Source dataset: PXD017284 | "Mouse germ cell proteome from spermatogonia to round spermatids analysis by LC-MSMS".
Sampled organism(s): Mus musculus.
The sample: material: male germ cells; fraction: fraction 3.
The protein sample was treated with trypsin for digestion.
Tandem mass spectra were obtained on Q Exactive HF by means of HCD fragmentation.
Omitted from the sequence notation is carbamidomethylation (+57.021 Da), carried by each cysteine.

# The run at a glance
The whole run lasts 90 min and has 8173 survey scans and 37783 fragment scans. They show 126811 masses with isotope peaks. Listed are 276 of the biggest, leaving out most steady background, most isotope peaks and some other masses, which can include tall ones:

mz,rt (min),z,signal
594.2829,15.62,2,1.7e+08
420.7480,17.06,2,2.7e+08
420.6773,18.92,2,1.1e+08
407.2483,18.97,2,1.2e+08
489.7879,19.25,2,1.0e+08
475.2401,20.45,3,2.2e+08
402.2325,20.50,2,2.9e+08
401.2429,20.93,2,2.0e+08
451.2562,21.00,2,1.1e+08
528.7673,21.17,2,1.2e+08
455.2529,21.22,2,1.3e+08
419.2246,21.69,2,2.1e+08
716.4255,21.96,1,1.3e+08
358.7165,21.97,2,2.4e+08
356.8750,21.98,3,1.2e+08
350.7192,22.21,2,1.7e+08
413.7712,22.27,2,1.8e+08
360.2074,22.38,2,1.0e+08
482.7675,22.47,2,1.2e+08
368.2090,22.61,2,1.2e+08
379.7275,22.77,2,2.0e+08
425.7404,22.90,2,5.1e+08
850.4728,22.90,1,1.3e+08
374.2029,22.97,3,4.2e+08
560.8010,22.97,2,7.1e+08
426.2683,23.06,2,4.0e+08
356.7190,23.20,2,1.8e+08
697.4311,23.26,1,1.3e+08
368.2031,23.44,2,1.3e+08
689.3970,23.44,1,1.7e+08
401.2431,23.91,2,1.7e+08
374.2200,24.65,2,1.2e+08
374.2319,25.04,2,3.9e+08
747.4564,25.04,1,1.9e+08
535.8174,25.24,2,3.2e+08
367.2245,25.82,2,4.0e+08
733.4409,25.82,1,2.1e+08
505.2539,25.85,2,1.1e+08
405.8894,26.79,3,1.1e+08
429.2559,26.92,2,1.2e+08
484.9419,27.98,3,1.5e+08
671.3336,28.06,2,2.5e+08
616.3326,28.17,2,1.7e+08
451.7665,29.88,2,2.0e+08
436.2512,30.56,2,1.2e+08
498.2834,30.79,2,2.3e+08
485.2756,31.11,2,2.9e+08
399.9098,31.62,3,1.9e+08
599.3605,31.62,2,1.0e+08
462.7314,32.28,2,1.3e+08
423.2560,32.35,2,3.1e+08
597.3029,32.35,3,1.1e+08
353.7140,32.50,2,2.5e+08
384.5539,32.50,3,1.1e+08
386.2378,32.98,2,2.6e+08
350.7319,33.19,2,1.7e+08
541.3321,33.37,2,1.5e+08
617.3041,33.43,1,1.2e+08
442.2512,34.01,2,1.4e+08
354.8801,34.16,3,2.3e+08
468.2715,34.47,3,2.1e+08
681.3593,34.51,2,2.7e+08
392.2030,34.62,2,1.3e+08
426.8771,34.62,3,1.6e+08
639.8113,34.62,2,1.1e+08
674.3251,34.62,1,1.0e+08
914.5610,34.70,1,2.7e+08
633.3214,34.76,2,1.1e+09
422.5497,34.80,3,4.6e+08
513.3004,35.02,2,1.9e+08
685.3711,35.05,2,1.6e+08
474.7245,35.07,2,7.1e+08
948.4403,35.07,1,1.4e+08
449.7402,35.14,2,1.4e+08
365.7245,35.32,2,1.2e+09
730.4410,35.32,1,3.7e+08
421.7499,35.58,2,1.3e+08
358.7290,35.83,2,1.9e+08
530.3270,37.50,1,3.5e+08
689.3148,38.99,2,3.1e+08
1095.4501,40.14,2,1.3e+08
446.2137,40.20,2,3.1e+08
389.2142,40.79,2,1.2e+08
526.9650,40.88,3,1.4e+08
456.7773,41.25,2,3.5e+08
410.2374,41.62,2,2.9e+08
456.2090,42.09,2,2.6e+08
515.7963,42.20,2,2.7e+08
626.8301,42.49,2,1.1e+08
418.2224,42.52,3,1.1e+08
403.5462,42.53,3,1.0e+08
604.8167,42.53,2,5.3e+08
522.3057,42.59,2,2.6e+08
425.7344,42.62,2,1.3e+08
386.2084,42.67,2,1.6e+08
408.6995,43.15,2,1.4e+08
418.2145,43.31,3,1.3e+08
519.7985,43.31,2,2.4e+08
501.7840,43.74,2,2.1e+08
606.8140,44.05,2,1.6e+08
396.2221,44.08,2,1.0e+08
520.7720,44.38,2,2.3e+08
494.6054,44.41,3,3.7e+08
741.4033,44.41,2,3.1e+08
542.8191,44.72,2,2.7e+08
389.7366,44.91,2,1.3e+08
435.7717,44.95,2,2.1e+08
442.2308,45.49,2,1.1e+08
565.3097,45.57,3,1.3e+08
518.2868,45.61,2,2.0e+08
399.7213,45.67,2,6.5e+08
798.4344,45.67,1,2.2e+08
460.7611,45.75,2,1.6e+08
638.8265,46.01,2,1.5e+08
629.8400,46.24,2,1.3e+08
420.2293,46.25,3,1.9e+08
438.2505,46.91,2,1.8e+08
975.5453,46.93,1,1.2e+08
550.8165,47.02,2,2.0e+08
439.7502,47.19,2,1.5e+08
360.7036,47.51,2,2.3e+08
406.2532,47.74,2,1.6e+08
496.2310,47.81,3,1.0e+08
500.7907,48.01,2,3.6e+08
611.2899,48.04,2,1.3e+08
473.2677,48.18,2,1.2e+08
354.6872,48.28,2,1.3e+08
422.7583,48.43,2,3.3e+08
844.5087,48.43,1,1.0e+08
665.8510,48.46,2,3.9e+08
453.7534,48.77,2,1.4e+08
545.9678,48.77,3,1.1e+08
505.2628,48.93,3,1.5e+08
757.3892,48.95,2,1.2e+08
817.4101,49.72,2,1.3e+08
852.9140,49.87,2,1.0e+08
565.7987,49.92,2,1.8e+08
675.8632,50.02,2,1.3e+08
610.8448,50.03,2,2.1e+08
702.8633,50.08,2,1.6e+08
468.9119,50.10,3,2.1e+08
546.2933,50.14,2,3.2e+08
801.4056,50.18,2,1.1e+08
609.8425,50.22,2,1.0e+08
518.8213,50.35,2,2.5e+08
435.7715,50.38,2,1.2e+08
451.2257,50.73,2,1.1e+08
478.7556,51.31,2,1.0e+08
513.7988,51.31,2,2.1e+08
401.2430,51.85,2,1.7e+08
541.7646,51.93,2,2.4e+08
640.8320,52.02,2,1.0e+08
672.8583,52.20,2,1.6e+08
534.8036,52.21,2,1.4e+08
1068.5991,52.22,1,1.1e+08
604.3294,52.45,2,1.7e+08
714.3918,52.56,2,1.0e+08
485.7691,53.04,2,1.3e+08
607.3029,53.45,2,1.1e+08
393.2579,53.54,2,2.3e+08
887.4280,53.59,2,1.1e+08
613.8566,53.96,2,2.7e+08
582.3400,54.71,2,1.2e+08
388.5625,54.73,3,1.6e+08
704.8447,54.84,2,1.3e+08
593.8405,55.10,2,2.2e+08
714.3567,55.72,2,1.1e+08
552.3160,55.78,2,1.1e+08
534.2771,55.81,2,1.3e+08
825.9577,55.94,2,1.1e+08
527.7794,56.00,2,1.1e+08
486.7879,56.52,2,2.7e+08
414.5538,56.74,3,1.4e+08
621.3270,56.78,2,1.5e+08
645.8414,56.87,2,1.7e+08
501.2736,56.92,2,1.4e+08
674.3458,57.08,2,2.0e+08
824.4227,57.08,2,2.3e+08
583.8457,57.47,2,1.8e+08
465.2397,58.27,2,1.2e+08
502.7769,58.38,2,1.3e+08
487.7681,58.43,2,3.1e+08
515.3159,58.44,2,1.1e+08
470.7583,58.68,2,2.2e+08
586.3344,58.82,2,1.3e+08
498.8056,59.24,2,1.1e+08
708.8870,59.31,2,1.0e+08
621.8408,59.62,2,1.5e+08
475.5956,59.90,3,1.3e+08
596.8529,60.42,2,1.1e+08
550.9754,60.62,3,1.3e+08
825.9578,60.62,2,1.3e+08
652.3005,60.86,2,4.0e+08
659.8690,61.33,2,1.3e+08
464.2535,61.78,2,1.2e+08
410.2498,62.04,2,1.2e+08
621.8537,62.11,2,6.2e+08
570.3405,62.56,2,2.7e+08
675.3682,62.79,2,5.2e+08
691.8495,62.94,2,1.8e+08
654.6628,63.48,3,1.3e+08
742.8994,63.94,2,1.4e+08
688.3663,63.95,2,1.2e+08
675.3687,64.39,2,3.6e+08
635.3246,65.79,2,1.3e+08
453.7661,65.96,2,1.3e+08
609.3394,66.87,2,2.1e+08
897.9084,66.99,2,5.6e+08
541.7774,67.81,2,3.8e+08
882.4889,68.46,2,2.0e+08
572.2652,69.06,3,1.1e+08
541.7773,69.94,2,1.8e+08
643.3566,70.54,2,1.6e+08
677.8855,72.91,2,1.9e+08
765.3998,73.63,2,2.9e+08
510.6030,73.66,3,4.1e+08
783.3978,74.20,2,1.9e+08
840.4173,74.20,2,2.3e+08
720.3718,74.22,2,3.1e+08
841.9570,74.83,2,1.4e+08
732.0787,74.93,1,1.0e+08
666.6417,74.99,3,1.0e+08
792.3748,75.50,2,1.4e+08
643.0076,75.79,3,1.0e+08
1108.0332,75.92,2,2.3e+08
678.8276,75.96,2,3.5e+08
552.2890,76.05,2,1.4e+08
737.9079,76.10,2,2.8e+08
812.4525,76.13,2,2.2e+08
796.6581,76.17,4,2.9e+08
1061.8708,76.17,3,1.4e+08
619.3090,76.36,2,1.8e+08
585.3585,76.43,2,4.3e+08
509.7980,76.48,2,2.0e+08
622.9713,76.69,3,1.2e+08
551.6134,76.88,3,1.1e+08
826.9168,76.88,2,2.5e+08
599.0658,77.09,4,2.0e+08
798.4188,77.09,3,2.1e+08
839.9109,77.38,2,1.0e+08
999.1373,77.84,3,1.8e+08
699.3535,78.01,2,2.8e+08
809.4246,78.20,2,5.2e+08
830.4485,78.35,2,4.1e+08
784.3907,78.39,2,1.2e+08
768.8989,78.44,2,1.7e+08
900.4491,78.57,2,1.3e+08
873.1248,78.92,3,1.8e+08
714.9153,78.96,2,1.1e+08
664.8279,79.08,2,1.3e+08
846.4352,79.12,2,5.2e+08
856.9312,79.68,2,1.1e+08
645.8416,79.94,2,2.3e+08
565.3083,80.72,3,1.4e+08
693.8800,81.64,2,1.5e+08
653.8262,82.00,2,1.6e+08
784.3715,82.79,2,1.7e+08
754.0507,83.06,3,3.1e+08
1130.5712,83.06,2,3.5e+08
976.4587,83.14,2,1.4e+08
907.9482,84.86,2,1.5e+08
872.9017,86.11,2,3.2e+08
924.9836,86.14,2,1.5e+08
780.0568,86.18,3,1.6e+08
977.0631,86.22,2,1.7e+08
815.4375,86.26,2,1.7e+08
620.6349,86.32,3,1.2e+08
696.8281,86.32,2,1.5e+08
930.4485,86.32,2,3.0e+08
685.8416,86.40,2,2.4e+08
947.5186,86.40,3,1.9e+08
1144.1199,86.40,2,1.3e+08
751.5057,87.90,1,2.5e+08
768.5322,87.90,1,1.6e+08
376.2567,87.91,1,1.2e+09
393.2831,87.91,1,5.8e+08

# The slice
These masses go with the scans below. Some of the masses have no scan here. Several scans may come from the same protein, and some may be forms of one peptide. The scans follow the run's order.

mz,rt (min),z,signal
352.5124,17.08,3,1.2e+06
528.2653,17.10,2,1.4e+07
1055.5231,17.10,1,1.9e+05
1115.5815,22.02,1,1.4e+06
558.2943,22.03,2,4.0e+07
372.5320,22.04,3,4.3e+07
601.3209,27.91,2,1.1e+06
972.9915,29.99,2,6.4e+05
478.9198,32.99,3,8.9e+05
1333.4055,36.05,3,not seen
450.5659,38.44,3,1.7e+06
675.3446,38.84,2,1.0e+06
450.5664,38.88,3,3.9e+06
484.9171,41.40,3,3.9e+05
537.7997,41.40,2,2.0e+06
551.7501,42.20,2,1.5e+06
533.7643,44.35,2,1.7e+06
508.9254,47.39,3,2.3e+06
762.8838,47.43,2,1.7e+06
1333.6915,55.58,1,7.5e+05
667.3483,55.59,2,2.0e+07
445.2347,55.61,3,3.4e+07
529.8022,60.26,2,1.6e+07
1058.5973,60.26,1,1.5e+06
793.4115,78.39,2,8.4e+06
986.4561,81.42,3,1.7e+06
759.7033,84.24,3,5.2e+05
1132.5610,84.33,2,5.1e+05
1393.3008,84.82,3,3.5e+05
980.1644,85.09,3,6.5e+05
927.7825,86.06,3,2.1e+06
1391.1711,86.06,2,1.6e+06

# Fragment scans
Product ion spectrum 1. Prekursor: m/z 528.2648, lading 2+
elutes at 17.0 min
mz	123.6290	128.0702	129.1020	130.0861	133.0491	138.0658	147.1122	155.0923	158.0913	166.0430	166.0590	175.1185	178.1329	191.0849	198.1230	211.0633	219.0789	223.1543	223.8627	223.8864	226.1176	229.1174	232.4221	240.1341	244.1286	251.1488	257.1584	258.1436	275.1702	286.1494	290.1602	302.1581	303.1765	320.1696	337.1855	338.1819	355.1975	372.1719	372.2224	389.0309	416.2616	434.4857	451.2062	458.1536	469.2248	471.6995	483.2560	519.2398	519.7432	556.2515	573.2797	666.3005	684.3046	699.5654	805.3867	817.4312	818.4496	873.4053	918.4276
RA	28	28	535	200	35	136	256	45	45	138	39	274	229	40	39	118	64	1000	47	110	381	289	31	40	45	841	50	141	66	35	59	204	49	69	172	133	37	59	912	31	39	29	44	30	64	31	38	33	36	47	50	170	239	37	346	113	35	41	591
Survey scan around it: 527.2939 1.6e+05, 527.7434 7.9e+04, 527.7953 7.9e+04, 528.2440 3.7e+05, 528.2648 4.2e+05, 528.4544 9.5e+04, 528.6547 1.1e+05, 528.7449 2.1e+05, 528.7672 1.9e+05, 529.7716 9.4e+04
Interpreted peaks: 147.1122 = y1 +K; 275.1702 = y2 +Q; 372.2224 = y3 +P; 805.3867 = y7; 251.1488 = b2 +HL; 338.1819 = b3 +S; 469.2248 = b4 +M; 556.2515 = b5 +S; 684.3046 = b6 +Q; 129.1020 = y1-H2O; 130.0861 = y1-NH3; 257.1584 = y2-H2O; 258.1436 = y2-NH3; 355.1975 = y3-NH3; 483.2560 = y4-NH3; 320.1696 = b3-H2O; 451.2062 = b4-H2O; 666.3005 = b6-H2O; 223.1543 = a2; 191.0849 = SM-CO internal; 198.1230 = QP-CO internal; 219.0789 = SM internal; 226.1176 = QP internal
Peptide matches:
- HLSMSQPQK (prob. 99%)

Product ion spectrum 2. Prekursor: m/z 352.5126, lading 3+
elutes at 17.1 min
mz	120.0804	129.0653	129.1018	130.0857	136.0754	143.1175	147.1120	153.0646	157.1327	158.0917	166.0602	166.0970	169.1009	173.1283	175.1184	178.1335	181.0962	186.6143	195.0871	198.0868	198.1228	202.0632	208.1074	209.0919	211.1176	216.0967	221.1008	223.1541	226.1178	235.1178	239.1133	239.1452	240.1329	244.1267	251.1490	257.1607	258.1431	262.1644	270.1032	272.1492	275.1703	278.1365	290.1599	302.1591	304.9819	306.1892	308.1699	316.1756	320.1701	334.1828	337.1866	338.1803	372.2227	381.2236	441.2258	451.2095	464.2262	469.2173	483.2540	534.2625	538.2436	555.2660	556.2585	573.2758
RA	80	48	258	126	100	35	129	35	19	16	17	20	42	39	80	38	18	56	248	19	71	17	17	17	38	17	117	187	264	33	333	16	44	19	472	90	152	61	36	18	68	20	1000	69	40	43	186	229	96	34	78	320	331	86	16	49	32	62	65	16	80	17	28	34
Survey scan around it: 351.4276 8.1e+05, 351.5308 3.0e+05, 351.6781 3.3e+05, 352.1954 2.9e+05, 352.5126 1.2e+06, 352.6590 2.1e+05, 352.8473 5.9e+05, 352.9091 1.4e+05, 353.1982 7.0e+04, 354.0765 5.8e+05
Same neutral mass as scan 1, in a different charge state and at about the same time. Shared peaks include that scan's b2, b3, b4, y1, y2 and y3.
Interpreted peaks: 147.1120 = y1 +K; 275.1703 = y2 +Q; 372.2227 = y3 +P; 186.6143 = y3++; 251.1490 = b2 +HL; 338.1803 = b3 +S; 469.2173 = b4 +M; 129.1018 = y1-H2O; 130.0857 = y1-NH3; 257.1607 = y2-H2O; 258.1431 = y2-NH3; 483.2540 = y4-NH3; 320.1701 = b3-H2O; 451.2095 = b4-H2O; 538.2436 = b5-H2O; 223.1541 = a2; 441.2258 = a4
Peptide matches:
- HLSMSQPQK (prob. 99%)

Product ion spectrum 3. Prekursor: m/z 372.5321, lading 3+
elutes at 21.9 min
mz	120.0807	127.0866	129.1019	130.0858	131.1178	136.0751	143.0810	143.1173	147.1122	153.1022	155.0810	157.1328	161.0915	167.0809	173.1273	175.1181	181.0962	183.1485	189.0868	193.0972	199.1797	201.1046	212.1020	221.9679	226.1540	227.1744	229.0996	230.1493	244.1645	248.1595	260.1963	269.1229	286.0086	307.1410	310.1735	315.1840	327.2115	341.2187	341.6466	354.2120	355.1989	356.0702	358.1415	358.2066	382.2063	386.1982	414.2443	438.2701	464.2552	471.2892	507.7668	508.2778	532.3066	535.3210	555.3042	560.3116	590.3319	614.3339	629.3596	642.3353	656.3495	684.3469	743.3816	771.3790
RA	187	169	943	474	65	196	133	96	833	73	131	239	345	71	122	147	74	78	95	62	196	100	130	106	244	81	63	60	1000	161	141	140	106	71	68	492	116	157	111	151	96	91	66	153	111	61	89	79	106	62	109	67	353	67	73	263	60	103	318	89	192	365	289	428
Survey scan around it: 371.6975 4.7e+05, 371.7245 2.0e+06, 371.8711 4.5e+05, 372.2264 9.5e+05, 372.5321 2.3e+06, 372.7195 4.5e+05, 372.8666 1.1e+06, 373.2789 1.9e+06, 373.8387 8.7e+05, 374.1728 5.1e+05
Interpreted peaks: 147.1122 = y1 +K; 244.1645 = y2 +P; 464.2552 = y8++; 507.7668 = y9++ +S; 189.0868 = b2 +TS; 743.3816 = b7; 129.1019 = y1-H2O; 130.0858 = y1-NH3; 226.1540 = y2-H2O; 355.1989 = y3-H2O; 161.0915 = a2; 327.2115 = GLR internal; 358.1415 = PME internal; 414.2443 = SGLR internal
Peptide matches:
- TSGLRPMEPK (prob. 99%)

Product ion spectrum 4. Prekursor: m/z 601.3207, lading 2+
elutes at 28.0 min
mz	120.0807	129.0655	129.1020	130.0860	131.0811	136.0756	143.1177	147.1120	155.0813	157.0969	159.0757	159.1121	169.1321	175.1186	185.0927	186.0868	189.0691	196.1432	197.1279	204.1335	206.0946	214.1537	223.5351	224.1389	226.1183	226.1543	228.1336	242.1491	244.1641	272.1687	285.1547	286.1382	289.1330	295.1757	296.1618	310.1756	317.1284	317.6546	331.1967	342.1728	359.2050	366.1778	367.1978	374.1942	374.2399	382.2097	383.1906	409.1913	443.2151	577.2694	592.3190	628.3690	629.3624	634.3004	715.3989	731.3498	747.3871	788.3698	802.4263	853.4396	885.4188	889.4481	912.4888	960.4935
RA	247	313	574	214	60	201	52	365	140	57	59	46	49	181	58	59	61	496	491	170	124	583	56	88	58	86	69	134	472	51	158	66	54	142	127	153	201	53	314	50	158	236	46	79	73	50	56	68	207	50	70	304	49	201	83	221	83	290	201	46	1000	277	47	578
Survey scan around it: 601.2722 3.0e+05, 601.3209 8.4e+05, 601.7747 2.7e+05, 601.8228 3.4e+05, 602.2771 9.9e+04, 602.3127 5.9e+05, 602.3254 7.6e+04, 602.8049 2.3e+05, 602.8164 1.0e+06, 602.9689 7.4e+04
Interpreted peaks: 147.1120 = y1 +K; 244.1641 = y2 +P; 331.1967 = y3 +S; 628.3690 = y6 +PSL; 715.3989 = y7 +S; 802.4263 = y8 +S; 889.4481 = y9 +S; 960.4935 = y10 +A; 242.1491 = b2 +QI; 129.1020 = y1-H2O; 130.0860 = y1-NH3; 226.1543 = y2-H2O; 224.1389 = b2-H2O; 295.1757 = b3-H2O; 296.1618 = b3-NH3; 382.2097 = b4-H2O; 383.1906 = b4-NH3; 853.4396 = b9-H2O; 214.1537 = a2; 592.3190 = p-H2O++
Peptide matches:
- QIASSSPSLSPK (prob. 99%)
Likely also present: MGQPGPGSMPSR, 2+, precursor 601.27. Ions: 175.1186 = y1; 189.0691 = b2; 317.1284 = b3; 577.2694 = y5; 731.3498 = y7; 788.3698 = y8; 885.4188 = y9

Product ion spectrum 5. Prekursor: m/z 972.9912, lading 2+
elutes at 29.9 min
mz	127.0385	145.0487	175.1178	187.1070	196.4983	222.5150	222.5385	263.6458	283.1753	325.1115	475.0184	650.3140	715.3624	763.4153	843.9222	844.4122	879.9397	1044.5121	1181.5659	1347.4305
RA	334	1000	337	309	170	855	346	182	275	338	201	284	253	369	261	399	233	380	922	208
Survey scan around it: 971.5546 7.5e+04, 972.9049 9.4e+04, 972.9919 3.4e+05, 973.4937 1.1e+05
Interpreted peaks: 175.1178 = y1 +R; 715.3624 = y5; 844.4122 = y6 +E; 1044.5121 = y8 +TV; 1181.5659 = y9 +H; 843.9222 = y14++; 187.1070 = b2 +SV; 650.3140 = b7; 763.4153 = b8 +L
Peptide matches:
- SVAPTGHLHTVEFHQQR at M+1 (prob. 99%)

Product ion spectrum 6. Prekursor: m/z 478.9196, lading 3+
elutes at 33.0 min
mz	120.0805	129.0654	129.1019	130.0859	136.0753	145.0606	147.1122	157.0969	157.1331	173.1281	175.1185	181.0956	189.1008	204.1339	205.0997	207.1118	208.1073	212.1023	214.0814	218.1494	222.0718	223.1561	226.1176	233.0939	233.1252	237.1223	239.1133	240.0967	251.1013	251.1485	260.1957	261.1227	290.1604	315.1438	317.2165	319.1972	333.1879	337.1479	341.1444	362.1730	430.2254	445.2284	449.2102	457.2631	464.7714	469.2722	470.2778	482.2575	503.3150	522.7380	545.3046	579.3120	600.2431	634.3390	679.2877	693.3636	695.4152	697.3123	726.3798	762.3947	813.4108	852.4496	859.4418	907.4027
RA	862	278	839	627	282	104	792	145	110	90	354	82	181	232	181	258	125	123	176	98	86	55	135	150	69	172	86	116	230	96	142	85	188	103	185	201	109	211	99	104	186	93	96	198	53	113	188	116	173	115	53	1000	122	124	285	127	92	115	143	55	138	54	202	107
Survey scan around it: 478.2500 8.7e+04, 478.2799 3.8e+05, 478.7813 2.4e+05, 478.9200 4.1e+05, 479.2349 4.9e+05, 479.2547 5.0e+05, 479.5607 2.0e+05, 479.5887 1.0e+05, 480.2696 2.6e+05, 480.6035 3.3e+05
Interpreted peaks: 147.1122 = y1 +K; 260.1957 = y2 +L; 129.1019 = y1-H2O; 130.0859 = y1-NH3; 464.7714 = y8-H2O++; 239.1133 = b2-H2O; 240.0967 = b2-NH3; 341.1444 = b3-NH3; 600.2431 = b5-H2O; 907.4027 = b8-H2O; 522.7380 = b9-H2O++
Peptide matches:
- QQTMELGHHILK (prob. 60%)

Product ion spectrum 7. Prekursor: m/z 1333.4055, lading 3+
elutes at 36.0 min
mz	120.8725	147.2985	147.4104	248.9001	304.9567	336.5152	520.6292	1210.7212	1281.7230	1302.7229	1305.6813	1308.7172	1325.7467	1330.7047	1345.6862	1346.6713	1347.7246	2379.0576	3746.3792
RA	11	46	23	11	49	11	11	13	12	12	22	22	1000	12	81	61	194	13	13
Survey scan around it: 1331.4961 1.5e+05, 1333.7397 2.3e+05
Interpreted peaks: 1330.7047 = y11; 1325.7467 = y23++; 1347.7246 = b12
Peptide matches:
- QHLDDITAARLLPLHHLPAQLLSIEESLALQREQK at M+1 (prob. 60%)

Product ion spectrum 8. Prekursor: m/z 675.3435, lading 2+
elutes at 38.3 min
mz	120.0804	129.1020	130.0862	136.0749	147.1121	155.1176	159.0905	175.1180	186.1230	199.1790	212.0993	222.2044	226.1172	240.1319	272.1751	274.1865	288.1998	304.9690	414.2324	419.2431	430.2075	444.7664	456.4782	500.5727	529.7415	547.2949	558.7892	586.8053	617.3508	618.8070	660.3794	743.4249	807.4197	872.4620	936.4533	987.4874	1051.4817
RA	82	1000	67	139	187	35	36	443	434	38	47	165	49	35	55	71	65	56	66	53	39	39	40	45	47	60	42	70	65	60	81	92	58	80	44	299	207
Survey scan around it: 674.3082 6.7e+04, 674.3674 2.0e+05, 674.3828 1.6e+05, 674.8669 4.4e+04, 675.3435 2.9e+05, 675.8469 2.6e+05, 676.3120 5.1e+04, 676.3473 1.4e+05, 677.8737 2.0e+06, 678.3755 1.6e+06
Interpreted peaks: 175.1180 = y1 +R; 288.1998 = y2 +I; 419.2431 = y3 +M; 547.2949 = y4 +Q; 660.3794 = y5 +L; 807.4197 = y6 +M[Oxidation]; 936.4533 = y7 +E; 1051.4817 = y8 +D; 618.8070 = y10++ +GK; 414.2324 = b4; 872.4620 = y7-CH4SO; 987.4874 = y8-CH4SO; 586.8053 = y10-CH4SO++
Peptide matches:
- IGKDEM[Oxidation]LQMIR (prob. 99%)

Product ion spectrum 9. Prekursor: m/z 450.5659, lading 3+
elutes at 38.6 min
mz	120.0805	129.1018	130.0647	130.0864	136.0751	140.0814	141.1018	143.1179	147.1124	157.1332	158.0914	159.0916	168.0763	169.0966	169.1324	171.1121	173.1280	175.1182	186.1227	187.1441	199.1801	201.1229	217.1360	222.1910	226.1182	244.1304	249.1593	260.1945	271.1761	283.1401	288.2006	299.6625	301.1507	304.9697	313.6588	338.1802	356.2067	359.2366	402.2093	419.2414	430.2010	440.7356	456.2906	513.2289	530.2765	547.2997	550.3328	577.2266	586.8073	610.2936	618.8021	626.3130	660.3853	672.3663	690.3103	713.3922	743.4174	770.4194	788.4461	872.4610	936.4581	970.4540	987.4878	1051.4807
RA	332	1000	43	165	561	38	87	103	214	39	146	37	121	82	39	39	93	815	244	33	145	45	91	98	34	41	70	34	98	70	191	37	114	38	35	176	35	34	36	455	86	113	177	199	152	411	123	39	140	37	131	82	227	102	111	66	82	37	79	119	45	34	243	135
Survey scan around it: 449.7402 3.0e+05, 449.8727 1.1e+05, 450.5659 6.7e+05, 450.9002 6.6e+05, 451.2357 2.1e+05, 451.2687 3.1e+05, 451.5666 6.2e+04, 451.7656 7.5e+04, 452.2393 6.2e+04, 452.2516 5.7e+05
The same neutral mass as scan 8, at another charge and at about the same time. Shared peaks include that scan's y1, y2, y3, y4, y5, y7, y8 and y10++.
Interpreted peaks: 175.1182 = y1 +R; 288.2006 = y2 +I; 419.2414 = y3 +M; 547.2997 = y4 +Q; 660.3853 = y5 +L; 936.4581 = y7 +EM[Oxidation]; 1051.4807 = y8 +D; 618.8021 = y10++ +GK; 171.1121 = b2 +IG; 690.3103 = b6; 158.0914 = y1-NH3; 271.1761 = y2-NH3; 530.2765 = y4-NH3; 743.4174 = y6-CH4SO; 872.4610 = y7-CH4SO; 987.4878 = y8-CH4SO; 586.8073 = y10-CH4SO++; 610.2936 = y10-NH3++; 141.1018 = b3-H2O++; 626.3130 = b6-CH4SO; 143.1179 = a2; 301.1507 = GKD internal
Peptide matches:
- IGKDEM[Oxidation]LQMIR (prob. 99%)

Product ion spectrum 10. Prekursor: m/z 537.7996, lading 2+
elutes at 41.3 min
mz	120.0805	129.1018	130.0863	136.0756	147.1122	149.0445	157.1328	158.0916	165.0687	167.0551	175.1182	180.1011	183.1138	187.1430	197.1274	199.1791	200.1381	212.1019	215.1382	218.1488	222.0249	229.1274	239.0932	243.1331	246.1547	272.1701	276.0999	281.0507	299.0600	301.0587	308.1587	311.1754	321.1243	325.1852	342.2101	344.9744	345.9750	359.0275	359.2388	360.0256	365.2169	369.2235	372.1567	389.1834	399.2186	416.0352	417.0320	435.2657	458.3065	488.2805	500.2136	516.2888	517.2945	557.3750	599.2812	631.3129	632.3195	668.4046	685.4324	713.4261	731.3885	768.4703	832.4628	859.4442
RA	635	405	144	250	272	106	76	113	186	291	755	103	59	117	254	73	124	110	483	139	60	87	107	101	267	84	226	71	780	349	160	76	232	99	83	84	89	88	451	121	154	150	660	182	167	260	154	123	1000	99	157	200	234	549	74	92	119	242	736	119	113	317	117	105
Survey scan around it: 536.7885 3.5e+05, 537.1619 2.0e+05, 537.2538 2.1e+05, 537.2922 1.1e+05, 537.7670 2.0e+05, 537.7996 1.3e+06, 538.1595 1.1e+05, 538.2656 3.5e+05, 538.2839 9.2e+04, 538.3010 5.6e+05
Interpreted peaks: 175.1182 = y1 +R; 246.1547 = y2 +A; 359.2388 = y3 +L; 458.3065 = y4 +V; 557.3750 = y5 +V; 685.4324 = y6 +Q; 832.4628 = y7 +M[Oxidation]; 243.1331 = b2 +EL; 158.0916 = y1-NH3; 229.1274 = y2-NH3; 342.2101 = y3-NH3; 668.4046 = y6-NH3; 768.4703 = y7-CH4SO; 372.1567 = b3-H2O; 500.2136 = b4-H2O; 599.2812 = b5-H2O; 215.1382 = a2; 276.0999 = M[Oxidation]Q internal; 389.1834 = LM[Oxidation]Q internal
Peptide matches:
- ELM[Oxidation]QVVLAR (prob. 99%)

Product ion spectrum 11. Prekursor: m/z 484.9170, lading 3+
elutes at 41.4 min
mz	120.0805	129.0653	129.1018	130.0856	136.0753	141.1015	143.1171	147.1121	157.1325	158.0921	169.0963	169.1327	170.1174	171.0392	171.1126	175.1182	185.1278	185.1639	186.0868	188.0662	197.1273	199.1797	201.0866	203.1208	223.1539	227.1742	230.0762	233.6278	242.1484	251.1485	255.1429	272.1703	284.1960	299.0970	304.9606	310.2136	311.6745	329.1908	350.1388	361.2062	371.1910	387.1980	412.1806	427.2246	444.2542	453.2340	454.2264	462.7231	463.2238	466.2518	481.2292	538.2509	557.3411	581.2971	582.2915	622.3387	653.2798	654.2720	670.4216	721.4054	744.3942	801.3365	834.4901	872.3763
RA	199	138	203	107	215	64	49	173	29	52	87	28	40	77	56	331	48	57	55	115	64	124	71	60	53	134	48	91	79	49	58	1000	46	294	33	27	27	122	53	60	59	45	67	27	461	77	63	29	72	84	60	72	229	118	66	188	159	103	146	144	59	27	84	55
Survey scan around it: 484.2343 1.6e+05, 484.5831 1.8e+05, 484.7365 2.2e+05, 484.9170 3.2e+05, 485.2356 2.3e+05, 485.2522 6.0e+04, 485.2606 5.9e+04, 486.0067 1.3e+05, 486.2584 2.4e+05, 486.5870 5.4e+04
Interpreted peaks: nothing assigned
Peptide matches: none found

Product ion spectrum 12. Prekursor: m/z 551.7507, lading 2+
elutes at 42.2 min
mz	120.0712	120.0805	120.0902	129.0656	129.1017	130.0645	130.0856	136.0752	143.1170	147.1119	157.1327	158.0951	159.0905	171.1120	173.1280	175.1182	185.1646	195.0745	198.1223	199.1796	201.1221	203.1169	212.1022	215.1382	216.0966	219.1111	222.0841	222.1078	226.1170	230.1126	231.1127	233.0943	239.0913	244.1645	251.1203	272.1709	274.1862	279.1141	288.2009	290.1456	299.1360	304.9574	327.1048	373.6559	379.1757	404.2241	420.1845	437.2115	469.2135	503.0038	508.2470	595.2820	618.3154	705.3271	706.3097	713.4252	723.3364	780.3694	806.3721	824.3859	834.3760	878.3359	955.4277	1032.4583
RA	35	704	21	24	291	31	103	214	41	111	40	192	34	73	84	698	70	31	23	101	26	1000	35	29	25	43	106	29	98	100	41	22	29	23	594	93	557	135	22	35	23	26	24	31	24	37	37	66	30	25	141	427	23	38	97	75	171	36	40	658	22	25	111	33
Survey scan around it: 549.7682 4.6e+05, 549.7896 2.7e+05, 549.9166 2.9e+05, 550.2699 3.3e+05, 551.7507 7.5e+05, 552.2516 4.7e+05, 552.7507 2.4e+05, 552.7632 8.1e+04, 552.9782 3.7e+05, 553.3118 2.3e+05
Interpreted peaks: 175.1182 = y1 +R; 290.1456 = y2 +D; 437.2115 = y3 +F; 508.2470 = y4 +A; 595.2820 = y5 +S; 723.3364 = y6 +Q; 824.3859 = y7 +T; 955.4277 = y8 +M; 279.1141 = b2 +FM; 158.0951 = y1-NH3; 420.1845 = y3-NH3; 705.3271 = y6-H2O; 706.3097 = y6-NH3; 806.3721 = y7-H2O; 469.2135 = y8-H2O++; 251.1203 = a2; 212.1022 = TQ-H2O internal; 216.0966 = QS internal; 219.1111 = AF internal; 230.1126 = TQ internal; 233.0943 = MT internal; 120.0805 = imm F
Peptide matches:
- FMTQSAFDR (prob. 99%)

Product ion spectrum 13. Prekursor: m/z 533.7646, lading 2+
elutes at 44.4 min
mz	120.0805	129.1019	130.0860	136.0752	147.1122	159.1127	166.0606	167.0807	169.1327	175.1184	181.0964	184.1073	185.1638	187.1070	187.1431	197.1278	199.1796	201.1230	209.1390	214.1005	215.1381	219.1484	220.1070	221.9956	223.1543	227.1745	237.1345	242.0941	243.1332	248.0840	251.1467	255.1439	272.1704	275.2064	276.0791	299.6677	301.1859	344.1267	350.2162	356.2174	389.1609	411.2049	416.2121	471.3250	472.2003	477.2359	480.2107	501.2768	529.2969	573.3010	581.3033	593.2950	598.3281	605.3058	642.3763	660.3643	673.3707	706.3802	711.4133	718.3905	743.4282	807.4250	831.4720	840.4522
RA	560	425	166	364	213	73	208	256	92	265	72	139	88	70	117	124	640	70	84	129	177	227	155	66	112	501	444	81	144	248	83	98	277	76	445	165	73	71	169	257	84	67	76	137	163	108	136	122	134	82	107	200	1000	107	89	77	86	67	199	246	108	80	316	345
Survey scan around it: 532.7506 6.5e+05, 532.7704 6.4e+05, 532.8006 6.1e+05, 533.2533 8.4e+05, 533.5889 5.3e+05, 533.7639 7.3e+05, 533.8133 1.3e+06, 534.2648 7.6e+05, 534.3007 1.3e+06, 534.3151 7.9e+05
Interpreted peaks: 147.1122 = y1 +K; 480.2107 = y4 +DM[Oxidation]A; 593.2950 = y5 +L; 706.3802 = y6 +L; 807.4250 = y7 +T; 129.1019 = y1-H2O; 130.0860 = y1-NH3; 201.1230 = y2-NH3; 301.1859 = y3-CH4SO; 416.2121 = y4-CH4SO; 529.2969 = y5-CH4SO; 642.3763 = y6-CH4SO; 743.4282 = y7-CH4SO; 242.0941 = b2-H2O; 344.1267 = b3-NH3
Peptide matches:
- QMTLLDM[Oxidation]AK (prob. 90%)
Likely also present: LLEIPPQTR, 2+, precursor 533.81. Ions: 175.1184 = y1; 227.1745 = b2; 356.2174 = b3; 501.2768 = y4; 598.3281 = y5; 711.4133 = y6; 840.4522 = y7

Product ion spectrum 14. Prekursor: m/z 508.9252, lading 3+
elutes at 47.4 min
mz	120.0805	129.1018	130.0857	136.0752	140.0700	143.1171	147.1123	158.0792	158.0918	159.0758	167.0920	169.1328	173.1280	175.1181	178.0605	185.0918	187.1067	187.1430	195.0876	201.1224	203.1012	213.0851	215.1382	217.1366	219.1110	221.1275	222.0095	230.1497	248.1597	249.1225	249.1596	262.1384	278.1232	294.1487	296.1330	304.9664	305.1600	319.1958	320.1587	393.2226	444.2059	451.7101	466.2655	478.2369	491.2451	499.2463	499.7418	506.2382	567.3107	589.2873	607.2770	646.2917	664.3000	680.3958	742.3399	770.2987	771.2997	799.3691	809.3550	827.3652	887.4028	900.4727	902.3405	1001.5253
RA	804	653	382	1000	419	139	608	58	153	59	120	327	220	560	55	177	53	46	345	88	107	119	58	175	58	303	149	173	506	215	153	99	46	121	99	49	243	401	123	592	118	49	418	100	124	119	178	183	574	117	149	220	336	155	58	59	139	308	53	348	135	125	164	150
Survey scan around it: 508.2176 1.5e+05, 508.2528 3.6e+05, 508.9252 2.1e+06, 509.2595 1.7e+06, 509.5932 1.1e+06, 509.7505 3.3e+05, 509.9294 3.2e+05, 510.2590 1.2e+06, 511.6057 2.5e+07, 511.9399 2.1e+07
Interpreted peaks: 147.1123 = y1 +K; 248.1597 = y2 +T; 319.1958 = y3 +A; 466.2655 = y4 +F; 567.3107 = y5 +T; 680.3958 = y6 +L; 900.4727 = y8 +GY; 1001.5253 = y9 +T; 129.1018 = y1-H2O; 130.0857 = y1-NH3; 230.1497 = y2-H2O; 213.0851 = b2-H2O; 506.2382 = b5-H2O; 607.2770 = b6-H2O; 664.3000 = b7-H2O; 827.3652 = b8-H2O; 203.1012 = a2; 159.0758 = TG internal; 167.0920 = GH-CO internal; 173.1280 = TV-CO internal; 187.1430 = LT-CO internal; 195.0876 = GH internal; 201.1224 = TV internal; 215.1382 = LT internal; 219.1110 = FA internal; 221.1275 = TF-CO internal; 249.1225 = TF internal; 278.1232 = GHT-H2O internal; 296.1330 = GHT internal; 320.1587 = TFA internal; 120.0805 = imm F; 136.0752 = imm Y
Peptide matches:
- ETVGHTGYLTFATK (prob. 99%)

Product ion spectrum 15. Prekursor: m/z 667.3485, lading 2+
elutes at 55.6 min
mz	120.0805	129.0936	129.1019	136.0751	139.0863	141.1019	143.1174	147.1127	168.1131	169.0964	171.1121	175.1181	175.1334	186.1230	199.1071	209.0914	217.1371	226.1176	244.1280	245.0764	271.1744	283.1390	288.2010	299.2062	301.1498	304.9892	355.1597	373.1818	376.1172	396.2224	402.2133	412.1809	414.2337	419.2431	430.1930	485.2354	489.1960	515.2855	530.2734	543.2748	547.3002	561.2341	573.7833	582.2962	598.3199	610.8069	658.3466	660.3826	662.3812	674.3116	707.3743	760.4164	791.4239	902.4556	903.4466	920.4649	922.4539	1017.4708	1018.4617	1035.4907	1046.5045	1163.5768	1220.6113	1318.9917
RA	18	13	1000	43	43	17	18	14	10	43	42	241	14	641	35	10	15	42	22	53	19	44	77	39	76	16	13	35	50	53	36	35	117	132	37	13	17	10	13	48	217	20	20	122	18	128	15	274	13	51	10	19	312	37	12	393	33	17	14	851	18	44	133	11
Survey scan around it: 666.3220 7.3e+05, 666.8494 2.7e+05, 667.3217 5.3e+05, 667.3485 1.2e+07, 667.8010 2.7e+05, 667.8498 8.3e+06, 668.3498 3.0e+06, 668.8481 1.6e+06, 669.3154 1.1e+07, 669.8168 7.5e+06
Compared with scan 8, the neutral mass is about 15.99 Da lighter. The peaks in common include that scan's b4, y1, y2, y3, y4 and y5. Shifted by that mass, divided by the ion's charge: scan 8's y6 to 791.4239, y7 to 920.4649, y8 to 1035.4907, y10++ to 610.8069.
Interpreted peaks: 175.1181 = y1 +R; 288.2010 = y2 +I; 419.2431 = y3 +M; 547.3002 = y4 +Q; 660.3826 = y5 +L; 791.4239 = y6 +M; 920.4649 = y7 +E; 1035.4907 = y8 +D; 1163.5768 = y9 +K; 582.2962 = y9++; 1220.6113 = y10 +G; 610.8069 = y10++; 171.1121 = b2 +IG; 299.2062 = b3 +K; 414.2337 = b4 +D; 543.2748 = b5 +E; 674.3116 = b6 +M; 1046.5045 = b9 +LQM; 271.1744 = y2-NH3; 402.2133 = y3-NH3; 530.2734 = y4-NH3; 902.4556 = y7-H2O; 903.4466 = y7-NH3; 1018.4617 = y8-NH3; 573.7833 = y9-NH3++; 143.1174 = a2; 658.3466 = p-H2O++; 186.1230 = GK internal; 244.1280 = KD internal; 245.0764 = DE internal; 301.1498 = GKD internal; 376.1172 = DEM internal; 430.1930 = GKDE internal; 489.1960 = DEML internal
Peptide matches:
- IGKDEMLQMIR (prob. 99%)

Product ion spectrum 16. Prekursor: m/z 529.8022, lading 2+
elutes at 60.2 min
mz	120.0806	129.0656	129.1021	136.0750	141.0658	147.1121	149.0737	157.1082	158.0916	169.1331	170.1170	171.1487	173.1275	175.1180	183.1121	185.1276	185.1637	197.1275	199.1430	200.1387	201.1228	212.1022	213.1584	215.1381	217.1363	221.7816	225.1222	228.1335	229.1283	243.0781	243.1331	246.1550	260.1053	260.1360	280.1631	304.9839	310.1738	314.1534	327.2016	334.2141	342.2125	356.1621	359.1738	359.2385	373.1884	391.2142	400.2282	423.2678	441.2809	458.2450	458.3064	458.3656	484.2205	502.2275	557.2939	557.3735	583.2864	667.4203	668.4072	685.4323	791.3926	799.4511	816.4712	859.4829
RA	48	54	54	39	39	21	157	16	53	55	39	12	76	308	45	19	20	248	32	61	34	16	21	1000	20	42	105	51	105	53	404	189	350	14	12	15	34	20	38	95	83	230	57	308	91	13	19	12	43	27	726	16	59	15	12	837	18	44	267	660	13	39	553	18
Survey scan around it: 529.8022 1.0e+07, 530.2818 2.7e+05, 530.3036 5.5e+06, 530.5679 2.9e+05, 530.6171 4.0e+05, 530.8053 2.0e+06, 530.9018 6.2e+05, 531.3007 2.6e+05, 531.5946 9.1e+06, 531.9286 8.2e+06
Relative to scan 10, the neutral mass is about 15.99 Da lighter. Recurring here: that scan's b2, y1, y2, y3, y4, y5 and y6. Shifted by that mass: that scan's y7 to 816.4712.
Interpreted peaks: 175.1180 = y1 +R; 246.1550 = y2 +A; 359.2385 = y3 +L; 458.3064 = y4 +V; 557.3735 = y5 +V; 685.4323 = y6 +Q; 816.4712 = y7 +M; 243.1331 = b2 +EL; 502.2275 = b4 +MQ; 157.1082 = y1-H2O; 158.0916 = y1-NH3; 229.1283 = y2-NH3; 342.2125 = y3-NH3; 441.2809 = y4-NH3; 668.4072 = y6-NH3; 799.4511 = y7-NH3; 400.2282 = y7-NH3++; 225.1222 = b2-H2O; 356.1621 = b3-H2O; 484.2205 = b4-H2O; 583.2864 = b5-H2O; 215.1381 = a2; 171.1487 = VV-CO internal; 185.1276 = LA internal; 185.1637 = VL-CO internal; 199.1430 = VV internal; 200.1387 = QV-CO internal; 213.1584 = VL internal; 228.1335 = QV internal; 260.1053 = MQ internal; 327.2016 = QVV internal; 359.1738 = MQV internal; 373.1884 = LMQ internal
Peptide matches:
- ELMQVVLAR (prob. 99%)

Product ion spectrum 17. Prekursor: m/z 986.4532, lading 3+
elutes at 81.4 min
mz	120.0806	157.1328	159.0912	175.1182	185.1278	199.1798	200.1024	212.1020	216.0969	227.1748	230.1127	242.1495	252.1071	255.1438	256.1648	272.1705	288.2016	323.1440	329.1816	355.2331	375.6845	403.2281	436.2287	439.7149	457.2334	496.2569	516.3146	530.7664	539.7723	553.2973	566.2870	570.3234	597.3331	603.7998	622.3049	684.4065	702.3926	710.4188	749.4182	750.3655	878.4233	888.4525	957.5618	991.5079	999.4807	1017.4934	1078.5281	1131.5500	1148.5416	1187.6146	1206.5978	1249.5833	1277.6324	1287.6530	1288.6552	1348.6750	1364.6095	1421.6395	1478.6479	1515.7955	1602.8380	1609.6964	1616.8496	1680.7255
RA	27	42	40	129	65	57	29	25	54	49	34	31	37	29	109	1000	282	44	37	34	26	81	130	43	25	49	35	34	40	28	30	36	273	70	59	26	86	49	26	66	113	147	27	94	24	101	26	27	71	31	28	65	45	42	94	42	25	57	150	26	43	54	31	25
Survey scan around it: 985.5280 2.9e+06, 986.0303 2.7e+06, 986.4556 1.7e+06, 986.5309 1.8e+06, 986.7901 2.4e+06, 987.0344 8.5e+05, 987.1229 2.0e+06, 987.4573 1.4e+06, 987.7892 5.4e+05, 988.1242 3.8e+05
Interpreted peaks: 175.1182 = y1 +R; 288.2016 = y2 +L; 403.2281 = y3 +D; 516.3146 = y4 +I; 702.3926 = y5 +W; 888.4525 = y7 +GE; 1017.4934 = y8 +E; 1148.5416 = y9 +M; 1249.5833 = y10 +T; 1364.6095 = y11 +D; 1421.6395 = y12 +G; 1478.6479 = y13 +G; 1609.6964 = y14 +M; 1680.7255 = y15 +A; 252.1071 = b2 +HN; 323.1440 = b3 +A; 436.2287 = b4 +I; 622.3049 = b5 +W; 750.3655 = b6 +Q; 375.6845 = b6++; 878.4233 = b7 +Q; 439.7149 = b7++; 991.5079 = b8 +I; 496.2569 = b8++; 1078.5281 = b9 +S; 539.7723 = b9++; 1206.5978 = b11 +AG; 603.7998 = b11++; 1277.6324 = b12 +A; 1348.6750 = b13 +A; 999.4807 = y8-H2O; 530.7664 = b9-H2O++; 566.2870 = b10-H2O++; 157.1328 = AI-CO internal; 185.1278 = AI internal; 200.1024 = AGA internal; 216.0969 = SAG internal; 242.1495 = QI internal; 329.1816 = QIS internal; 159.0912 = imm W
Peptide matches:
- HNAIWQQISAGAAMGGDTMEGEWIDLR (prob. 99%)
Likely also present: ILQTNITDDFVIPLDPR, 2+, precursor 985.53. Ions: 227.1748 = b2; 272.1705 = y2; 355.2331 = b3; 570.3234 = b5; 597.3331 = y5; 710.4188 = y6; 1287.6530 = y11

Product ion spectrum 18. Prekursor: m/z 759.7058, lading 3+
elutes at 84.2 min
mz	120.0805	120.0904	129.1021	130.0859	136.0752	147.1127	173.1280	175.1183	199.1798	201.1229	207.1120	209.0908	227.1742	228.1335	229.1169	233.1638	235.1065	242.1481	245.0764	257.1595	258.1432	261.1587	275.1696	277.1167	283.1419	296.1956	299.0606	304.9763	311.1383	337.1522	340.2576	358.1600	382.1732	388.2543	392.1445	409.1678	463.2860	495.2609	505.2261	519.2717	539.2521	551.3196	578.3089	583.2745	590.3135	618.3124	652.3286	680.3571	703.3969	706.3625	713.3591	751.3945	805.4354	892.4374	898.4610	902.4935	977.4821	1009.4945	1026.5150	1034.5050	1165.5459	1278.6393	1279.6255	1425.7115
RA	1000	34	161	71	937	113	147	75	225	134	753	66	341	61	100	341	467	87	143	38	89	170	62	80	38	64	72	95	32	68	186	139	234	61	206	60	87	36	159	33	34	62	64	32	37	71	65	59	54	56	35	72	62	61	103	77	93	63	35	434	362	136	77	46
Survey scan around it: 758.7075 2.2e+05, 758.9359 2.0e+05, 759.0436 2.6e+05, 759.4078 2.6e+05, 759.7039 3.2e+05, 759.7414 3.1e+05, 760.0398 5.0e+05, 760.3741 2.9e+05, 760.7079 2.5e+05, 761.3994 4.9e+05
Interpreted peaks: 147.1127 = y1 +K; 463.2860 = y4 +TSK; 578.3089 = y5 +D; 706.3625 = y6 +Q; 805.4354 = y7 +V; 977.4821 = y9 +GD; 1034.5050 = y10 +G; 1165.5459 = y11 +M; 583.2745 = y11++; 1278.6393 = y12 +L; 1425.7115 = y13 +F; 713.3591 = y13++; 235.1065 = b2 +AY; 382.1732 = b3 +F; 495.2609 = b4 +I; 129.1021 = y1-H2O; 130.0859 = y1-NH3; 207.1120 = a2; 199.1798 = IL-CO internal; 201.1229 = LD-CO internal; 227.1742 = IL internal; 228.1335 = VQ internal; 229.1169 = LD internal; 233.1638 = FI-CO internal; 245.0764 = DE internal; 261.1587 = FI internal; 277.1167 = EF internal; 283.1419 = YF-CO internal; 311.1383 = YF internal; 358.1600 = LDE internal; 392.1445 = DEF internal; 505.2261 = LDEF internal; 120.0805 = imm F; 136.0752 = imm Y
Peptide matches:
- AYFILDEFLMGGDVQDTSKK (prob. 99%)

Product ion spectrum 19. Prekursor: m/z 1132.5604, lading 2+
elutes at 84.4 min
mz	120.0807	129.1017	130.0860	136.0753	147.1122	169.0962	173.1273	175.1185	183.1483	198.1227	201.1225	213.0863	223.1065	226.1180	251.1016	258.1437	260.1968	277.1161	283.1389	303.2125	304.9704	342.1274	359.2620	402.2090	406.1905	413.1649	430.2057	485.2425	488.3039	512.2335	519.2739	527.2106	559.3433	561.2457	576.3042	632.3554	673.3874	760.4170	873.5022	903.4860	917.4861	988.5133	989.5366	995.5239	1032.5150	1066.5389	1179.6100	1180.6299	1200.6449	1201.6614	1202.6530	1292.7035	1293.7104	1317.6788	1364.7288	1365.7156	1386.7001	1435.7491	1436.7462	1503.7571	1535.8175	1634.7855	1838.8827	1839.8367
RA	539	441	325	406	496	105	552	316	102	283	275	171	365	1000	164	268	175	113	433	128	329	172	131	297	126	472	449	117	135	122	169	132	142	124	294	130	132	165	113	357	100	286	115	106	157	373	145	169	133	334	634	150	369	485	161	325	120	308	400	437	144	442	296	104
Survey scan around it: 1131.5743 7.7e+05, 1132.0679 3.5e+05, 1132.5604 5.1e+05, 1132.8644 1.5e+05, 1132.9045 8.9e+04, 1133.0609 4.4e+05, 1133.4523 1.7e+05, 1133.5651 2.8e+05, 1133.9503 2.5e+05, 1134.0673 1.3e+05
Interpreted peaks: 147.1122 = y1 +K; 260.1968 = y2 +L; 359.2620 = y3 +V; 488.3039 = y4 +E; 559.3433 = y5 +A; 673.3874 = y6 +N; 760.4170 = y7 +S; 873.5022 = y8 +L; 988.5133 = y9 +D; 1202.6530 = y11 +TL; 1317.6788 = y12 +D; 1503.7571 = y13 +W; 1634.7855 = y14 +M; 1838.8827 = y16 +GF; 1032.5150 = y18++ +PQ; 201.1225 = b2 +SL; 129.1017 = y1-H2O; 130.0860 = y1-NH3; 173.1273 = a2; 283.1389 = PQG internal; 430.2057 = PQGF internal; 561.2457 = PQGFM internal; 120.0807 = imm F
Peptide matches:
- SLPQGFMWDTLDLSNAEVLK (prob. 99%)

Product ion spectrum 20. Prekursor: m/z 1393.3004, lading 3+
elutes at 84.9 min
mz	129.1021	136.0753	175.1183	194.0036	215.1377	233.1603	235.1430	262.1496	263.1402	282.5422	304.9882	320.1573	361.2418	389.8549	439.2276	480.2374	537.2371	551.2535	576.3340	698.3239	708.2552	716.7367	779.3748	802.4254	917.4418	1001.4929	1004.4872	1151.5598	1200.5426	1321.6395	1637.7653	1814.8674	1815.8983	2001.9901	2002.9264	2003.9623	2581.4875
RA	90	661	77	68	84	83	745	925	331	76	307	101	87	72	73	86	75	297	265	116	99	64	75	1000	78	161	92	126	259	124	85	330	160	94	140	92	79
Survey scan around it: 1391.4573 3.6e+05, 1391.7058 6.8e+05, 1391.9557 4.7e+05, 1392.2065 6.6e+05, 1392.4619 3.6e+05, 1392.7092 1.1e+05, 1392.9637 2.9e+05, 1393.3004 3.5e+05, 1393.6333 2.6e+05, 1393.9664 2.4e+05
Interpreted peaks: 361.2418 = y3 +TLK; 576.3340 = y5 +SQ; 802.4254 = y7 +PE; 917.4418 = y8 +D; 1004.4872 = y9 +S; 1151.5598 = y10 +F; 1321.6395 = y12 +GL; 1637.7653 = y15 +DNS; 2001.9901 = y19; 1001.4929 = y19++; 263.1402 = b2 +YV; 320.1573 = b3 +G; 129.1021 = y1-H2O; 235.1430 = a2; 215.1377 = TL internal; 136.0753 = imm Y
Peptide matches:
- YVGFDSWDMYNVGEHNLFPGPIDNSGLFSDPESQTLK at M+2 (prob. 85%)

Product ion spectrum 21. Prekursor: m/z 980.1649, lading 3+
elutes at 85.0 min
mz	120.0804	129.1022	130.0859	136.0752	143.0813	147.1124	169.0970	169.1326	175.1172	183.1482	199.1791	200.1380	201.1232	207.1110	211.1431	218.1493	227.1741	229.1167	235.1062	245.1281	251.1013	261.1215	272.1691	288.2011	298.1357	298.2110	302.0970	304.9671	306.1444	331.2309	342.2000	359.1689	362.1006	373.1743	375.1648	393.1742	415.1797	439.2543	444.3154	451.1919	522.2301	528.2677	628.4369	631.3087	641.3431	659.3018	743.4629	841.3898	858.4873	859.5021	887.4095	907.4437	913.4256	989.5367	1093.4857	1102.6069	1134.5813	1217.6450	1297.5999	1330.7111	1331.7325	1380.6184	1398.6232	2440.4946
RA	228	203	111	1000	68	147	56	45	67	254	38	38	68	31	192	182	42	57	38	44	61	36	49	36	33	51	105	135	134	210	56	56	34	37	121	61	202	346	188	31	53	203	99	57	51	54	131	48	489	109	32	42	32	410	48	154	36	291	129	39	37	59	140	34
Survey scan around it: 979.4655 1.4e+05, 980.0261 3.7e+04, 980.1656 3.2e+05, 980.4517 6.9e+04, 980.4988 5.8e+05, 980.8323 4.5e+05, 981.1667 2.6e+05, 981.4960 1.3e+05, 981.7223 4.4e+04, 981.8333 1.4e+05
Interpreted peaks: 147.1124 = y1 +K; 218.1493 = y2 +A; 331.2309 = y3 +I; 444.3154 = y4 +I; 628.4369 = y6 +AL; 743.4629 = y7 +D; 858.4873 = y8 +N[Deamidated]; 989.5367 = y9 +M; 1102.6069 = y10 +L; 1217.6450 = y11 +D; 1330.7111 = y12 +L; 143.0813 = b2 +AA; 306.1444 = b3 +Y; 393.1742 = b4 +S; 1297.5999 = b11; 1398.6232 = b12 +T; 129.1022 = y1-H2O; 130.0859 = y1-NH3; 200.1380 = y2-H2O; 201.1232 = y2-NH3; 375.1648 = b4-H2O; 522.2301 = b5-H2O; 1380.6184 = b12-H2O; 183.1482 = PL-CO internal; 199.1791 = LL-CO internal; 207.1110 = AY-CO internal; 211.1431 = PL internal; 227.1741 = LL internal; 229.1167 = LD internal; 235.1062 = AY internal; 251.1013 = YS internal; 298.2110 = ALI internal; 302.0970 = N[Deamidated]DA internal; 342.2000 = LLD internal; 362.1006 = MN[Deamidated]D internal; 415.1797 = N[Deamidated]DAL internal; 439.2543 = PLLD internal; 120.0804 = imm F; 136.0752 = imm Y
Peptide matches:
- AAYSFYNIHTETPLLDLMN[Deamidated]DALIIAK (prob. 99%)

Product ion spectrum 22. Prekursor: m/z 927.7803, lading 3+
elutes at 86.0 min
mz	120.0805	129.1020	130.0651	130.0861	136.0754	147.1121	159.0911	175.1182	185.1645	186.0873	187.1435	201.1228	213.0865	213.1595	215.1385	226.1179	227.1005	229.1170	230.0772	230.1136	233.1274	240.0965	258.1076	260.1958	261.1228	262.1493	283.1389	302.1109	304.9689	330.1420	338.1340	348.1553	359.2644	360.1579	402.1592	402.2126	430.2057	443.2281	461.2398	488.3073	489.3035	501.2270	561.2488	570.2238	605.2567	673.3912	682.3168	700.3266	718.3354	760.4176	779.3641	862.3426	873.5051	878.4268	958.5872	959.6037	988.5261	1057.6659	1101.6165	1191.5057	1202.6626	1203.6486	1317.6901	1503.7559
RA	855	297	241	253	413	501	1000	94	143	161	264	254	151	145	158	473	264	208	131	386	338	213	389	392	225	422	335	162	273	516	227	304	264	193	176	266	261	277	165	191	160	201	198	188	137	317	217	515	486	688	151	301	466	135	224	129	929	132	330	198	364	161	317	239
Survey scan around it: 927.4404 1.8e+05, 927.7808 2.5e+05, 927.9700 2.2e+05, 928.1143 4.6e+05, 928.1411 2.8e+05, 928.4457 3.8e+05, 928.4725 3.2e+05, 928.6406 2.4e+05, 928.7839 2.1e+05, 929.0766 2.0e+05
Against scan 19, this peptide measures about 517.21 Da heavier. Recurring here: that scan's y4, y6, y7, y8, y9, y11, y12 and y13. Moved by the same mass: scan 19's b2 to 718.3354 (b6 here).
Interpreted peaks: 147.1121 = y1 +K; 260.1958 = y2 +L; 359.2644 = y3 +V; 488.3073 = y4 +E; 673.3912 = y6 +NA; 760.4176 = y7 +S; 873.5051 = y8 +L; 988.5261 = y9 +D; 1101.6165 = y10 +L; 1202.6626 = y11 +T; 1317.6901 = y12 +D; 1503.7559 = y13 +W; 258.1076 = b2 +QE; 605.2567 = b5 +PYS; 718.3354 = b6 +L; 129.1020 = y1-H2O; 130.0861 = y1-NH3; 240.0965 = b2-H2O; 338.1340 = b3-NH3; 700.3266 = b6-H2O; 230.1136 = a2; 185.1645 = VL-CO internal; 186.0873 = QG internal; 187.1435 = TL-CO internal; 201.1228 = SL internal; 213.1595 = VL internal; 215.1385 = TL internal; 226.1179 = PQ internal; 227.1005 = EP internal; 229.1170 = LD internal; 233.1274 = PY-CO internal; 261.1228 = PY internal; 283.1389 = PQG internal; 302.1109 = WD internal; 330.1420 = PYS-H2O internal; 348.1553 = PYS internal; 402.1592 = SNAE internal; 430.2057 = PQGF internal; 461.2398 = PYSL internal; 561.2488 = PQGFM internal; 120.0805 = imm F; 136.0754 = imm Y; 159.0911 = imm W
Peptide matches:
- QEPYSLPQGFMWDTLDLSNAEVLK (prob. 99%)

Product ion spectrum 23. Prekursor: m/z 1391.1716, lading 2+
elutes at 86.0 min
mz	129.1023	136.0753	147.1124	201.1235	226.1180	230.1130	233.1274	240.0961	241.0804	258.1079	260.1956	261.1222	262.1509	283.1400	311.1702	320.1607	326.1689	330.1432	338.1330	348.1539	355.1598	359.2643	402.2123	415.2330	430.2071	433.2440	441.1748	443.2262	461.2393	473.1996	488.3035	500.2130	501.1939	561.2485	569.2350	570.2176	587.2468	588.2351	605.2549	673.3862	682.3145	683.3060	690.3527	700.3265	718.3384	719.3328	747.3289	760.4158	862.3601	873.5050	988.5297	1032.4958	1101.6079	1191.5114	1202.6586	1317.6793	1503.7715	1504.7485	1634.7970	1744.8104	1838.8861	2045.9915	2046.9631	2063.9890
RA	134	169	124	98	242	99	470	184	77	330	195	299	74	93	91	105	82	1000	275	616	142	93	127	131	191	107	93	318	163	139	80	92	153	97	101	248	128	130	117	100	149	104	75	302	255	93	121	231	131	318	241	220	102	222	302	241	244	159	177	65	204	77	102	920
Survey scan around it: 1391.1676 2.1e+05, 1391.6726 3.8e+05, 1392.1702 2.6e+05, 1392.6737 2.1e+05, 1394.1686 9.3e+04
Same neutral mass as scan 22, at another charge and at about the same time. The peaks in common include scan 22's y6, y7, y8, y9, y10, y11, y12 and y13.
Interpreted peaks: 147.1124 = y1 +K; 260.1956 = y2 +L; 359.2643 = y3 +V; 488.3035 = y4 +E; 673.3862 = y6 +NA; 760.4158 = y7 +S; 873.5050 = y8 +L; 988.5297 = y9 +D; 1101.6079 = y10 +L; 1202.6586 = y11 +T; 1317.6793 = y12 +D; 1503.7715 = y13 +W; 1634.7970 = y14 +M; 1838.8861 = y16 +GF; 2063.9890 = y18 +PQ; 1032.4958 = y18++; 258.1079 = b2 +QE; 355.1598 = b3 +P; 605.2549 = b5 +YS; 718.3384 = b6 +L; 129.1023 = y1-H2O; 2045.9915 = y18-H2O; 2046.9631 = y18-NH3; 240.0961 = b2-H2O; 241.0804 = b2-NH3; 338.1330 = b3-NH3; 500.2130 = b4-H2O; 501.1939 = b4-NH3; 587.2468 = b5-H2O; 588.2351 = b5-NH3; 700.3265 = b6-H2O; 230.1130 = a2; 201.1235 = SL internal; 226.1180 = PQ internal; 233.1274 = PY-CO internal; 261.1222 = PY internal; 283.1400 = PQG internal; 330.1432 = PYS-H2O internal; 348.1539 = PYS internal; 430.2071 = PQGF internal; 461.2393 = PYSL internal; 561.2485 = PQGFM internal; 747.3289 = PQGFMW internal; 136.0753 = imm Y
Peptide matches:
- QEPYSLPQGFMWDTLDLSNAEVLK (prob. 99%)

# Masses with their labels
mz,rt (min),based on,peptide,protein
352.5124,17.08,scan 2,HLSMSQPQK,Usp4
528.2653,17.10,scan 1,HLSMSQPQK,Usp4
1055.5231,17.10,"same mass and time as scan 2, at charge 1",HLSMSQPQK,Usp4
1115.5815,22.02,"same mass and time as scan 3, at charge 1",TSGLRPMEPK,Nmt2
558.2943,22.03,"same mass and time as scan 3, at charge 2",TSGLRPMEPK,Nmt2
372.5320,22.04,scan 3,TSGLRPMEPK,Nmt2
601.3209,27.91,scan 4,QIASSSPSLSPK,Tanc1
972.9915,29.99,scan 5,SVAPTGHLHTVEFHQQR at M+1,Trmt61a
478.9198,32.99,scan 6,QQTMELGHHILK (uncertain),"Tanc1, if the peptide is right"
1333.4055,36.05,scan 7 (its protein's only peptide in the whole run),QHLDDITAARLLPLHHLPAQLLSIEESLALQREQK at M+1 (uncertain),"Polr2m, if the peptide is right (rests on one peptide)"
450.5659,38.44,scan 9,IGKDEM[Oxidation]LQMIR,Smarca5
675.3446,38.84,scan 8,IGKDEM[Oxidation]LQMIR,Smarca5
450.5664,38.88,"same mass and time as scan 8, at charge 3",IGKDEM[Oxidation]LQMIR,Smarca5
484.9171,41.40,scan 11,no label,-
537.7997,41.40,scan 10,ELM[Oxidation]QVVLAR,Ap1s1
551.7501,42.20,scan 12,FMTQSAFDR,Tanc1
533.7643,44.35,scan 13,QMTLLDM[Oxidation]AK,Baz1b
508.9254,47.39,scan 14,ETVGHTGYLTFATK,Trmt61a
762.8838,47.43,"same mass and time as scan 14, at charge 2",ETVGHTGYLTFATK,Trmt61a
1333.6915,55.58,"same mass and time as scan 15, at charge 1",IGKDEMLQMIR,Smarca5
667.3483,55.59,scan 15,IGKDEMLQMIR,Smarca5
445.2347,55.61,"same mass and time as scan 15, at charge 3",IGKDEMLQMIR,Smarca5
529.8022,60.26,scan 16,ELMQVVLAR,Ap1s1
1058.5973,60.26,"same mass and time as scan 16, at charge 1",ELMQVVLAR,Ap1s1
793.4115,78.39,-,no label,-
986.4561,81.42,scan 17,HNAIWQQISAGAAMGGDTMEGEWIDLR,Nmt2
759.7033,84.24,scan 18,AYFILDEFLMGGDVQDTSKK,Ap1s1
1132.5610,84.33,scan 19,SLPQGFMWDTLDLSNAEVLK,Nmt2
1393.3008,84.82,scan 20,YVGFDSWDMYNVGEHNLFPGPIDNSGLFSDPESQTLK at M+2,Usp4
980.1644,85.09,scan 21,AAYSFYNIHTETPLLDLMN[Deamidated]DALIIAK,Nmt2
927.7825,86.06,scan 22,QEPYSLPQGFMWDTLDLSNAEVLK,Nmt2
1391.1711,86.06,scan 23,QEPYSLPQGFMWDTLDLSNAEVLK,Nmt2

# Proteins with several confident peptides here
- Scans 1, 2 and 20: 2 peptides of Ubiquitin carboxyl-terminal hydrolase 4 (Usp4, P35123). These scans cover residues 48-84 and 761-769 of its 962 residues.
- Scans 3, 17, 19, 21, 22 and 23: 5 peptides of Glycylpeptide N-tetradecanoyltransferase 2 (Nmt2, O70311). These scans cover residues 83-109, 180-203, 368-377 and 451-476 of its 529 residues.
- Scans 4 and 12: 2 peptides of Protein TANC1 (Tanc1, Q0VGY8). These scans cover residues 436-447 and 742-750 of its 1856 residues. Scan 6 may belong here too.
- Scans 5 and 14: 2 peptides of tRNA (adenine(58)-N(1))-methyltransferase catalytic subunit TRMT61A (Trmt61a, Q80XC2). These scans cover residues 124-140 and 274-287 of its 290 residues.
- Scans 10, 16 and 18: 2 peptides of AP-1 complex subunit sigma-1A (Ap1s1, P61967). These scans cover residues 34-42 and 110-129 of its 158 residues.